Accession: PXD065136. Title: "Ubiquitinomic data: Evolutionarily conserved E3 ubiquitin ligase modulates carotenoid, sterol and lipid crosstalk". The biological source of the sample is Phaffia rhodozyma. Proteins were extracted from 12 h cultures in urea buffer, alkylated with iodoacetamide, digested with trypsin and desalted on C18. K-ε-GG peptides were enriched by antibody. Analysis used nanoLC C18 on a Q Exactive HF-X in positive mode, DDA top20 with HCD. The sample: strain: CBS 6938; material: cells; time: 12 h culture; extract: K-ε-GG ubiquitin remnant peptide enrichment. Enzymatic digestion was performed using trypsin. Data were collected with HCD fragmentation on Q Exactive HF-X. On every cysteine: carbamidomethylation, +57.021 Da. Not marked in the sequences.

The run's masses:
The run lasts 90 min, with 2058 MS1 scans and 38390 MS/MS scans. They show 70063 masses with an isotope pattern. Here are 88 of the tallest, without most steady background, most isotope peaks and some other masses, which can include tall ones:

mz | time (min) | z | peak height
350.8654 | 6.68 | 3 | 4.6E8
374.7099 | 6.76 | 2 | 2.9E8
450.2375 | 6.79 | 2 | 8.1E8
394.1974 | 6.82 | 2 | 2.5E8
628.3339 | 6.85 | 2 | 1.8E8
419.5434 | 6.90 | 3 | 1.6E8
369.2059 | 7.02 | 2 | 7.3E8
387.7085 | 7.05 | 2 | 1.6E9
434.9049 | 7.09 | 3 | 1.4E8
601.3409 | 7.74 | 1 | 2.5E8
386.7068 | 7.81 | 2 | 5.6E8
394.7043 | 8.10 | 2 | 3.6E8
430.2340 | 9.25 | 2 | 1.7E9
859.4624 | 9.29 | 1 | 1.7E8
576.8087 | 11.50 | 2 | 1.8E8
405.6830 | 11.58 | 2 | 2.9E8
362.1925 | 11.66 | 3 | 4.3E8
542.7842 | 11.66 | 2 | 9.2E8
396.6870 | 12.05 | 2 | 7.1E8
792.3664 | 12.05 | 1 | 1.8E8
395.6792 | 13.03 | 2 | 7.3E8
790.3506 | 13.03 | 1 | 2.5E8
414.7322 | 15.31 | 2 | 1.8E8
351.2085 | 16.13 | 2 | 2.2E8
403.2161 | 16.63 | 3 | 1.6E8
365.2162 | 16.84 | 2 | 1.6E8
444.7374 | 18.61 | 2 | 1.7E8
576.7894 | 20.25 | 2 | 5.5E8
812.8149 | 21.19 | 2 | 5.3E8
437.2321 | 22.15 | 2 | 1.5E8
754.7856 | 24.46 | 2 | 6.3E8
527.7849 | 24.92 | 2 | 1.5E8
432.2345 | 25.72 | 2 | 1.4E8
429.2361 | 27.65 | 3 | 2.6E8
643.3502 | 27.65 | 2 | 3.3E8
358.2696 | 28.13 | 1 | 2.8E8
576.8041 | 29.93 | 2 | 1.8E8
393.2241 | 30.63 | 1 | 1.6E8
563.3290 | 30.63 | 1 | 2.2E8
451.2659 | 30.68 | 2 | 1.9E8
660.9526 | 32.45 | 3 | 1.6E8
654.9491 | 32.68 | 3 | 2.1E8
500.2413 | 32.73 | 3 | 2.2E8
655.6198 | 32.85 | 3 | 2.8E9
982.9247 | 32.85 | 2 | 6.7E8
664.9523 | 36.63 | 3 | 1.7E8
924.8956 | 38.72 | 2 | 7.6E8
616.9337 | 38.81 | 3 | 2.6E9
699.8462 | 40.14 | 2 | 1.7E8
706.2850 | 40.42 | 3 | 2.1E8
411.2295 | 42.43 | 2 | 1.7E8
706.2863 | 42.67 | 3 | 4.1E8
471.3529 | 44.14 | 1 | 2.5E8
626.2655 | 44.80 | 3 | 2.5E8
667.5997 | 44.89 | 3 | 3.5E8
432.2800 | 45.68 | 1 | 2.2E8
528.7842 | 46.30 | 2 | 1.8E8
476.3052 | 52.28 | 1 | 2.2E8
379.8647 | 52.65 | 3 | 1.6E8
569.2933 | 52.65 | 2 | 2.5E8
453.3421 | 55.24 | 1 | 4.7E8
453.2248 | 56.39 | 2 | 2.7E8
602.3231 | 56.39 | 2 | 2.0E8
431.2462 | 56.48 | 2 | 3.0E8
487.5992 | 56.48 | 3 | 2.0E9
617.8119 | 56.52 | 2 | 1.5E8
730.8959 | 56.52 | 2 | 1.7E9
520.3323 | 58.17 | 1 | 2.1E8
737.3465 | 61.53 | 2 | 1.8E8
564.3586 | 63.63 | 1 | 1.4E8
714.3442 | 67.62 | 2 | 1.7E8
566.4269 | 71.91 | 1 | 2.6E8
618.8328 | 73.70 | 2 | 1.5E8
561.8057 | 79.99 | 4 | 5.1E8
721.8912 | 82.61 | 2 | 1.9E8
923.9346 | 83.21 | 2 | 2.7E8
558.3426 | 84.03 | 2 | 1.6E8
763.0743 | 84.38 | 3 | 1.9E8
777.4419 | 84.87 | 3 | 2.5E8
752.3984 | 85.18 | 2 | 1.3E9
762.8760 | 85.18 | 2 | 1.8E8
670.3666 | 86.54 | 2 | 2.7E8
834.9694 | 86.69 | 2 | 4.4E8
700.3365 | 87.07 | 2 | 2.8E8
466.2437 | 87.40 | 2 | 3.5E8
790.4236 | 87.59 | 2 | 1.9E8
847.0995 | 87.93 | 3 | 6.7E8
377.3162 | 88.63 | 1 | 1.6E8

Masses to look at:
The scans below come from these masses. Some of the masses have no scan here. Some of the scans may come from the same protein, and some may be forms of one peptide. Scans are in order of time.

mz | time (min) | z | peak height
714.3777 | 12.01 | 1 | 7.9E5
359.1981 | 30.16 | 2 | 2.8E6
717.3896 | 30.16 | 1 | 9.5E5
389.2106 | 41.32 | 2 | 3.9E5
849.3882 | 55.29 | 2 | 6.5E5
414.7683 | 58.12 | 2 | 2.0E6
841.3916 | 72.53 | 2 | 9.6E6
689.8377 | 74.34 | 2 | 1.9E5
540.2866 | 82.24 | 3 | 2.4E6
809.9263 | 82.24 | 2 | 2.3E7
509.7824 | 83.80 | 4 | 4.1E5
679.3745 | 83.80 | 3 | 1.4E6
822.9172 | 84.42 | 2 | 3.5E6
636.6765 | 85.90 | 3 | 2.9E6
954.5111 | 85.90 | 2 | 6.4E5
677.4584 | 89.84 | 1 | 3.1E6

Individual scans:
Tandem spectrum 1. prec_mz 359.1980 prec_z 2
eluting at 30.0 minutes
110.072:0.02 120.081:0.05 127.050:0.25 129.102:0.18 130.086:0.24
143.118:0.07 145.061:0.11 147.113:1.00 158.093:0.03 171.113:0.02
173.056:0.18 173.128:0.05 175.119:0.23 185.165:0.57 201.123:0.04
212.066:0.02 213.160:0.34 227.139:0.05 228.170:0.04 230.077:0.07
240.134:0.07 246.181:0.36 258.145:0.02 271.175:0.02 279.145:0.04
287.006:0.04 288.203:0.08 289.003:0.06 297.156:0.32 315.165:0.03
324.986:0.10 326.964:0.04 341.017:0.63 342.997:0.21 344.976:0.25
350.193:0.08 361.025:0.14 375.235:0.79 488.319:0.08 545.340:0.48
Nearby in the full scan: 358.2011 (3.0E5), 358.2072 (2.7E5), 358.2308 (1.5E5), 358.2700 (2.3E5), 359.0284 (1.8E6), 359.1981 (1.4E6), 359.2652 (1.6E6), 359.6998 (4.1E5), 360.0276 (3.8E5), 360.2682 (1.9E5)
Fragment annotation:
mz,ion
175.12,y1 +R
288.20,y2 +L
375.24,y3 +S
488.32,y4 +L
545.34,y5 +G
173.06,b2 +GD
230.08,b3 +G
158.09,y1-NH3
271.18,y2-NH3
212.07,b3-H2O
145.06,a2
350.19,p-H2O++
240.13,internal GLS-H2O
258.15,internal GLS
Top candidate: GDGLSLR
Conf.: 99%

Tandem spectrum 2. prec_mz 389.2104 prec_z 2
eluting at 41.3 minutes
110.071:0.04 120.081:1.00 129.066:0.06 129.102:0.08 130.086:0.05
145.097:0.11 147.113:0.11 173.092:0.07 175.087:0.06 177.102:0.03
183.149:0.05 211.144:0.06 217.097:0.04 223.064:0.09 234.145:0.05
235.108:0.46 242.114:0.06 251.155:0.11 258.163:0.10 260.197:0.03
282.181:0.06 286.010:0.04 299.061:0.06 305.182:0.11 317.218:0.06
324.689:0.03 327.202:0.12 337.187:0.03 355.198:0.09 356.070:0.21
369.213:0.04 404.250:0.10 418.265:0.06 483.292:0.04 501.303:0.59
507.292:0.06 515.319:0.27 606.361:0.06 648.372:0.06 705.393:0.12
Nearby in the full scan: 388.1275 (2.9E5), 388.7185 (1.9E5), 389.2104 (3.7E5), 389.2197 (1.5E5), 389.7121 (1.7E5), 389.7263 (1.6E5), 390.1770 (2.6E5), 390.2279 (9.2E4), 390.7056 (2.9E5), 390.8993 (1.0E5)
Fragment annotation:
mz,ion
147.11,y1 +K
234.15,y2 +S
305.18,y3 +A
418.27,y4 +L
515.32,y5 +P
258.16,y5++
129.10,y1-H2O
130.09,y1-NH3
235.11,a2
183.15,internal PL-CO
211.14,internal PL
282.18,internal PLA
369.21,internal PLAS
120.08,imm(F)
Top candidate: DFPLASK
Conf.: 90%

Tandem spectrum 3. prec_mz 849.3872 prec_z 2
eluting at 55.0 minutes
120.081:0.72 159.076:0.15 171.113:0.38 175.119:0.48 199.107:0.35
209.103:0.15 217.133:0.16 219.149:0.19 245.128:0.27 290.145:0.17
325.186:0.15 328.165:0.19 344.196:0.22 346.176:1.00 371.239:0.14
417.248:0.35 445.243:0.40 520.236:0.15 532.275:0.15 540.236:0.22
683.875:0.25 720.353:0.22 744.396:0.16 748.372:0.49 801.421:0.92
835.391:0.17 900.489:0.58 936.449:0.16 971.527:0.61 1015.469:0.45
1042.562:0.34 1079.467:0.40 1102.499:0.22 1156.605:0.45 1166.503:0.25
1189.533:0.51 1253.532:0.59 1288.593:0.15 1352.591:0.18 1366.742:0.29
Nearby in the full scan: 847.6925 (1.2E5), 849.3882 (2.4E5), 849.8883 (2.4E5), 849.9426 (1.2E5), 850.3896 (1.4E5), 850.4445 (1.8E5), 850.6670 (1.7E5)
Fragment annotation:
mz,ion
175.12,y1 +R
290.15,y2 +D
520.24,y4 +TE
720.35,y6 +TV
540.24,y9++ +PM[+15.9949]D
1166.50,y10 +S
1253.53,y11 +S
1352.59,y12 +V
199.11,b2 +TP
346.18,b3 +F
445.24,b4 +V
532.28,b5 +S
1079.47,b10
1015.47,y9-CH4SO
1102.50,y10-CH4SO
1189.53,y11-CH4SO
1288.59,y12-CH4SO
328.17,b3-H2O
171.11,a2
417.25,a4
217.13,internal PF-CO
245.13,internal PF
344.20,internal PFV
120.08,imm(F)
Top candidate: TPFVSSPM[+15.9949]DTVTEDR
Conf.: 99%
Further peaks fit a co-eluting peptide: SASSPLNAAVGGTNTPVR, charge 2, m/z 849.94; its peaks: b2 159.08, y3 371.24, y7 744.40, y8 801.42, y9 900.49, y10 971.53, y11 1042.56, y12 1156.61, y14 1366.74

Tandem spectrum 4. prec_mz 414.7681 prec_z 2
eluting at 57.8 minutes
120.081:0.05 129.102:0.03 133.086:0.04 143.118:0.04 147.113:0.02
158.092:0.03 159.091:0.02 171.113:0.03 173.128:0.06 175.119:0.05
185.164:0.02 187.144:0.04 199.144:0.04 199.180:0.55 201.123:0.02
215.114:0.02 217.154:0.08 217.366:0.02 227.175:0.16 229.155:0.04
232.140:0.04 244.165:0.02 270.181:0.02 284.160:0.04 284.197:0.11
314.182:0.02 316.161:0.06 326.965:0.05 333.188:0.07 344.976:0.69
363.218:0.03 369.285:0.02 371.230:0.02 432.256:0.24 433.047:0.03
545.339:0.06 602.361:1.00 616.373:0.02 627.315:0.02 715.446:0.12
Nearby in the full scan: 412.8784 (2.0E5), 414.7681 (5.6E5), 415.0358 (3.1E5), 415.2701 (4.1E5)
Fragment annotation:
mz,ion
175.12,y1 +R
232.14,y2 +G
333.19,y3 +T
432.26,y4 +V
545.34,y5 +I
602.36,y6 +G
715.45,y7 +L
227.18,b2 +LL
284.20,b3 +G
158.09,y1-NH3
215.11,y2-NH3
316.16,y3-NH3
199.18,a2
143.12,internal LG-CO
171.11,internal LG
173.13,internal VT-CO
201.12,internal VT
270.18,internal GIV
371.23,internal GIVT
Top candidate: LLGIVTGR
Conf.: 99%

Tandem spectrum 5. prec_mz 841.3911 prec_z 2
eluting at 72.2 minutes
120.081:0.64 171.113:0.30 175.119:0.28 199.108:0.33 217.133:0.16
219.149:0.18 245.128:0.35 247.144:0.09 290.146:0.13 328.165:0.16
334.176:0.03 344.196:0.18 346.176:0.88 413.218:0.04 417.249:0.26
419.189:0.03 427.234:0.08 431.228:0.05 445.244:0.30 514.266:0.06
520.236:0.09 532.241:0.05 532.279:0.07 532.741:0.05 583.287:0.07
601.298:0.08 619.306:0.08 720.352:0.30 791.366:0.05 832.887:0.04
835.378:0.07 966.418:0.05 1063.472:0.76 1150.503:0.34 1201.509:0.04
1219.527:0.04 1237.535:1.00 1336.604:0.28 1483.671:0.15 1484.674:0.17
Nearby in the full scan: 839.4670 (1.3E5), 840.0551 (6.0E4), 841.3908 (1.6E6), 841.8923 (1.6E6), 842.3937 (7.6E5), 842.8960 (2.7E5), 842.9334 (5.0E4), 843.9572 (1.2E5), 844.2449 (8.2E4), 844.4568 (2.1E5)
Against scan 3, the neutral mass is about 15.99 Da lighter. Recurring here: that scan's b2, b3, b4, b5, y1, y2, y4 and y6. Shifted by that mass, divided by the ion's charge: scan 3's b10 to 1063.47, y9++ to 532.24, y10 to 1150.50, y11 to 1237.54, y12 to 1336.60.
Fragment annotation:
mz,ion
175.12,y1 +R
290.15,y2 +D
419.19,y3 +E
520.24,y4 +T
720.35,y6 +TV
835.38,y7 +D
966.42,y8 +M
532.24,y9++ +P
1150.50,y10 +S
1237.54,y11 +S
1336.60,y12 +V
1483.67,y13 +F
199.11,b2 +TP
346.18,b3 +F
445.24,b4 +V
532.28,b5 +S
619.31,b6 +S
1063.47,b10
1219.53,y11-H2O
328.17,b3-H2O
427.23,b4-H2O
514.27,b5-H2O
601.30,b6-H2O
171.11,a2
417.25,a4
217.13,internal PF-CO
219.15,internal FV-CO
245.13,internal PF
247.14,internal FV
334.18,internal FVS
344.20,internal PFV
431.23,internal PFVS
120.08,imm(F)
532.74,y9++ isotope
1484.67,y13 isotope
Top candidate: TPFVSSPMDTVTEDR
Conf.: 99%

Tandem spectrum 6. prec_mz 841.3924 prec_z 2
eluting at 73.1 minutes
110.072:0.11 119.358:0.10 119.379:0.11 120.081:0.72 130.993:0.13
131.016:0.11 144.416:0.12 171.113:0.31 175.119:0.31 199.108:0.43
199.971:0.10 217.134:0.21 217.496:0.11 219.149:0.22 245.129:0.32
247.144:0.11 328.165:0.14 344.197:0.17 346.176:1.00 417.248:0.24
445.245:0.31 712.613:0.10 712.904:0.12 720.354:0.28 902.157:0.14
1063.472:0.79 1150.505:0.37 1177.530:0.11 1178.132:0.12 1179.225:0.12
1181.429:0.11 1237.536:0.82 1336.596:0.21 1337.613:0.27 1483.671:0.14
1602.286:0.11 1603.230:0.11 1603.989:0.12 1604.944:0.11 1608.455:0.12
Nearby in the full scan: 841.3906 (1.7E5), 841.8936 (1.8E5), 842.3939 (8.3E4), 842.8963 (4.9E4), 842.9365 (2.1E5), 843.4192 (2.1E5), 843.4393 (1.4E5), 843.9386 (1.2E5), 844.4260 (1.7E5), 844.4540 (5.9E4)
The same precursor as scan 5. The peaks in common include scan 5's b4, b10, y1, y6, y10, y11, y12 and y13.
Fragment annotation:
mz,ion
175.12,y1 +R
720.35,y6
1150.51,y10
1237.54,y11 +S
1336.60,y12 +V
1483.67,y13 +F
199.11,b2 +TP
346.18,b3 +F
445.25,b4 +V
1063.47,b10
328.17,b3-H2O
171.11,a2
417.25,a4
217.13,internal PF-CO
219.15,internal FV-CO
245.13,internal PF
247.14,internal FV
344.20,internal PFV
120.08,imm(F)
Top candidate: TPFVSSPMDTVTEDR
Conf.: 99%

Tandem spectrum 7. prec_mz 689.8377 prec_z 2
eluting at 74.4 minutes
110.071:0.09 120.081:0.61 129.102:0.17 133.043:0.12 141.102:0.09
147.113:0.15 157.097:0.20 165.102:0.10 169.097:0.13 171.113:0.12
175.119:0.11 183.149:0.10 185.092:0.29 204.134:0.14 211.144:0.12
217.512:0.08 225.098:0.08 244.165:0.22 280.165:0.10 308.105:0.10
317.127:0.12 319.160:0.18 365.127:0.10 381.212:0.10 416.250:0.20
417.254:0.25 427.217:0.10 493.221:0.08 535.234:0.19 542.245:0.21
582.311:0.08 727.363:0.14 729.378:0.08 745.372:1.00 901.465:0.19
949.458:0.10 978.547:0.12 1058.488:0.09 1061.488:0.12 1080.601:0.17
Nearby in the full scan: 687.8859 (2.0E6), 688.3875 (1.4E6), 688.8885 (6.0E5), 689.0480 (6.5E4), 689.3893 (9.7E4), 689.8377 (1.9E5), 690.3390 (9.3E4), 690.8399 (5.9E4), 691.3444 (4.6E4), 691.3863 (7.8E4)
Fragment annotation:
mz,ion
147.11,y1 +K
204.13,y2 +G
319.16,y3 +N[+0.9840]
745.37,y7
901.47,y9 +GV
1061.49,y10 +C
171.11,b2 +LG
535.23,b5 +FCG
129.10,y1-H2O
727.36,y7-H2O
157.10,internal GV
183.15,internal PI-CO
211.14,internal PI
308.11,internal FC
317.13,internal CGV
365.13,internal GFC
427.22,internal PITD
542.25,internal PITDN[+0.9840]
120.08,imm(F)
133.04,imm(C(cam))
Top candidate: LGFCGVPITDN[+0.9840]GK
Conf.: 99%

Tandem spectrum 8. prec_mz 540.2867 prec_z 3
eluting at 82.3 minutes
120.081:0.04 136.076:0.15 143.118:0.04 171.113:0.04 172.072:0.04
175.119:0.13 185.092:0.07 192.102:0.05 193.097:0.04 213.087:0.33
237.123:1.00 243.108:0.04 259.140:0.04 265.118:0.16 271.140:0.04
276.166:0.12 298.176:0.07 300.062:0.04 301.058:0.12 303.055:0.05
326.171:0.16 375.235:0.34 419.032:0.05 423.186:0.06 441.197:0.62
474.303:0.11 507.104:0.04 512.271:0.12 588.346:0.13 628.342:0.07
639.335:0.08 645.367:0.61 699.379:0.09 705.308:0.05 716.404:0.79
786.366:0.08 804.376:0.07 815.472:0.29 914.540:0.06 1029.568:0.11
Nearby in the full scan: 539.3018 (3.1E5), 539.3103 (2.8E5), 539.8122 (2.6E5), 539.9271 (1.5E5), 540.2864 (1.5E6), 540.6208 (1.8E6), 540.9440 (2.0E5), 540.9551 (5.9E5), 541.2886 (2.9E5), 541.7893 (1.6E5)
Fragment annotation:
mz,ion
175.12,y1 +R
276.17,y2 +T
375.24,y3 +V
474.30,y4 +V
588.35,y5 +N
645.37,y6 +G
716.40,y7 +A
815.47,y8 +V
914.54,y9 +V
1029.57,y10 +D
265.12,b2 +TY
705.31,b6
804.38,b7 +V
259.14,y2-NH3
628.34,y6-NH3
699.38,y7-NH3
786.37,b7-H2O
237.12,a2
143.12,internal VA-CO
171.11,internal VA
172.07,internal GN
185.09,internal PD-CO
213.09,internal PD
243.11,internal AGN
271.14,internal GNV
326.17,internal PDI
441.20,internal PDID
639.34,internal PDIDVV
136.08,imm(Y)
Top candidate: TYPDIDVVAGNVVTR
Conf.: 99%

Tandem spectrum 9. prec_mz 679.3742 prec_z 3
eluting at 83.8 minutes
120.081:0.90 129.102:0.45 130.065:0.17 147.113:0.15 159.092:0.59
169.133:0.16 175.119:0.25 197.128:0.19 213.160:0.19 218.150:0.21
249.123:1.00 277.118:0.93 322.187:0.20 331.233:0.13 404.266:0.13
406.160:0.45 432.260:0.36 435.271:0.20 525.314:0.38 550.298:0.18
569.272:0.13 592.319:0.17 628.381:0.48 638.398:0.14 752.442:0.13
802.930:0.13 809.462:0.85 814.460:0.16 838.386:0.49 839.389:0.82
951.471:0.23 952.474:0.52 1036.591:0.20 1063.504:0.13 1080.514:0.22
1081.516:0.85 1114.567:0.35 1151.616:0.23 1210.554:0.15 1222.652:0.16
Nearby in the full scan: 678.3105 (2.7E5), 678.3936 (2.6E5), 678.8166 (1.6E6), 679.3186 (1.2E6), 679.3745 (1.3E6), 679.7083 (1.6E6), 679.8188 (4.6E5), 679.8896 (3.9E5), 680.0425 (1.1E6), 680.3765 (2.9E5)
Fragment annotation:
mz,ion
147.11,y1 +K
218.15,y2 +A
331.23,y3 +I
525.31,y5 +GH
638.40,y6 +I
752.44,y7 +N
809.46,y8 +G
1036.59,y11 +GGI
1151.62,y12 +D
1222.65,y13 +A
802.93,y16++ +PVW
432.26,b4
628.38,b6 +PV
814.46,b7 +W
1114.57,b11
129.10,y1-H2O
404.27,a4
169.13,internal VP-CO
197.13,internal VP
569.27,internal PVWAD
120.08,imm(F)
159.09,imm(W)
Top candidate: KFGVPVWADGGIGNIGHIAK
Conf.: 99%
Further peaks fit a co-eluting peptide: FEELCQDLFR, charge 2, m/z 678.82; its peaks: y1 175.12, b2 277.12, y2 322.19, b3 406.16, y3 435.27, y4 550.30, y6 838.39, y7 951.47, y8 1080.51

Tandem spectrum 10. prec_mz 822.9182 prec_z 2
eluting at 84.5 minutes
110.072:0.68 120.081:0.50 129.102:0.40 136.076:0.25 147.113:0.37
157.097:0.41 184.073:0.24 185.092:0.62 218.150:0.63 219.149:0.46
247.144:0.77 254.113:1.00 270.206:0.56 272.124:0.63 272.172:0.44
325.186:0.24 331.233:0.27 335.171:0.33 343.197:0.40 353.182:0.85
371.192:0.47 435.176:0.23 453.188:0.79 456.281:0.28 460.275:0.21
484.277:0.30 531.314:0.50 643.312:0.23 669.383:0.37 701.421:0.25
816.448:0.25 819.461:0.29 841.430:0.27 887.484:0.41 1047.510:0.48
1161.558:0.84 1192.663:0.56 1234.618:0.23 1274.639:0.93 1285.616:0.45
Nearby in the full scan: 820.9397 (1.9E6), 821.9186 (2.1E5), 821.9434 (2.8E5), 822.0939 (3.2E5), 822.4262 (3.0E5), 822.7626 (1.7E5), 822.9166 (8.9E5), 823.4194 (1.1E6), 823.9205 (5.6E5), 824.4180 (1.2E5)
Fragment annotation:
mz,ion
147.11,y1 +K
218.15,y2 +A
331.23,y3 +L
460.28,y4 +E
531.31,y5 +A
701.42,y7 +AV
816.45,y8 +D
887.48,y9 +A
1047.51,y10 +C
1161.56,y11 +N
1274.64,y12 +L
185.09,b2 +SP
272.12,b3 +S
371.19,b4 +V
484.28,b5 +L
129.10,y1-H2O
254.11,b3-H2O
353.18,b4-H2O
157.10,a2
343.20,a4
456.28,a5
Top candidate: SPSVLNCADAVAELAK
Conf.: 99%

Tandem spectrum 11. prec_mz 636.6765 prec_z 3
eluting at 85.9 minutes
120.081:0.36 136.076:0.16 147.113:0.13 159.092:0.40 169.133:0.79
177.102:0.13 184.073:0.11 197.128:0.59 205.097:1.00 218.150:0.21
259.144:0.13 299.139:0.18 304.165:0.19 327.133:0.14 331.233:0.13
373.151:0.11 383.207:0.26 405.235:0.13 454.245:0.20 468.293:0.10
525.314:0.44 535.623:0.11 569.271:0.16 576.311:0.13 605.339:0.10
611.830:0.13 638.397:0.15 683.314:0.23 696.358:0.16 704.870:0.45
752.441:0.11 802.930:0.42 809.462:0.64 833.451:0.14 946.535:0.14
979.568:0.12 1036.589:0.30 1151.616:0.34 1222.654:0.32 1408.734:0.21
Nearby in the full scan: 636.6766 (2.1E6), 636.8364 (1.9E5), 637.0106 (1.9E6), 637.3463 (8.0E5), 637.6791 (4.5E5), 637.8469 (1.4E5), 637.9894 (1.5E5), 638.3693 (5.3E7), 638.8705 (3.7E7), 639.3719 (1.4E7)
Relative to scan 9, the neutral mass is about 128.09 Da lighter. The peaks in common include scan 9's y5, y6, y7, y8, y11, y12, y13 and y16++. Moved by the same mass: scan 9's b4 to 304.17 (b3 here).
Fragment annotation:
mz,ion
147.11,y1 +K
218.15,y2 +A
331.23,y3 +I
468.29,y4 +H
525.31,y5 +G
638.40,y6 +I
752.44,y7 +N
809.46,y8 +G
405.24,y8++
979.57,y10 +GI
1036.59,y11 +G
1151.62,y12 +D
576.31,y12++
1222.65,y13 +A
611.83,y13++
1408.73,y14 +W
704.87,y14++
802.93,y16++ +PV
535.62,y16+++
205.10,b2 +FG
304.17,b3 +V
696.36,y14-NH3++
383.21,b4-H2O
177.10,a2
169.13,internal VP-CO
197.13,internal VP
373.15,internal WAD
454.25,internal PVWA
569.27,internal PVWAD
120.08,imm(F)
159.09,imm(W)
Top candidate: FGVPVWADGGIGNIGHIAK
Conf.: 99%

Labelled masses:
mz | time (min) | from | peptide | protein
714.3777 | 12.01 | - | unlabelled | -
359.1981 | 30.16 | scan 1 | GDGLSLR | Inosine-5'-monophosphate dehydrogenase (A0A0F7SXB9)
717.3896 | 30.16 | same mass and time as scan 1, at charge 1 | GDGLSLR | Inosine-5'-monophosphate dehydrogenase (A0A0F7SXB9)
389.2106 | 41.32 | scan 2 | DFPLASK | Inosine-5'-monophosphate dehydrogenase (A0A0F7SXB9)
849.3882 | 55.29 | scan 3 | TPFVSSPM[+15.9949]DTVTEDR | Inosine-5'-monophosphate dehydrogenase (A0A0F7SXB9)
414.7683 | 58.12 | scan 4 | LLGIVTGR | Inosine-5'-monophosphate dehydrogenase (A0A0F7SXB9)
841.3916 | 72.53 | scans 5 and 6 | TPFVSSPMDTVTEDR | Inosine-5'-monophosphate dehydrogenase (A0A0F7SXB9)
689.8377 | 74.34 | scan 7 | LGFCGVPITDN[+0.9840]GK | Inosine-5'-monophosphate dehydrogenase (A0A0F7SXB9)
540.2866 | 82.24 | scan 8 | TYPDIDVVAGNVVTR | Inosine-5'-monophosphate dehydrogenase (A0A0F7SXB9)
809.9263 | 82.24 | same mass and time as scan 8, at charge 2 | TYPDIDVVAGNVVTR | Inosine-5'-monophosphate dehydrogenase (A0A0F7SXB9)
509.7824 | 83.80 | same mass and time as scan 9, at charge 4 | KFGVPVWADGGIGNIGHIAK | Inosine-5'-monophosphate dehydrogenase (A0A0F7SXB9)
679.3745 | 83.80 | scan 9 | KFGVPVWADGGIGNIGHIAK | Inosine-5'-monophosphate dehydrogenase (A0A0F7SXB9)
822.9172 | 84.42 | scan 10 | SPSVLNCADAVAELAK | Inosine-5'-monophosphate dehydrogenase (A0A0F7SXB9)
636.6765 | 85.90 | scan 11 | FGVPVWADGGIGNIGHIAK | Inosine-5'-monophosphate dehydrogenase (A0A0F7SXB9)
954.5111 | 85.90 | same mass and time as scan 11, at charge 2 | FGVPVWADGGIGNIGHIAK | Inosine-5'-monophosphate dehydrogenase (A0A0F7SXB9)
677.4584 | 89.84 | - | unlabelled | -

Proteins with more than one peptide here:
- Scans 1, 2, 3, 4, 5, 6, 7, 8, 9, 10 and 11: 9 peptides of Inosine-5'-monophosphate dehydrogenase (A0A0F7SXB9, Phaffia rhodozyma). These scans cover residues 2-17, 21-27, 71-85, 145-157, 162-169, 235-241, 297-311 and 360-379 of its 534 residues.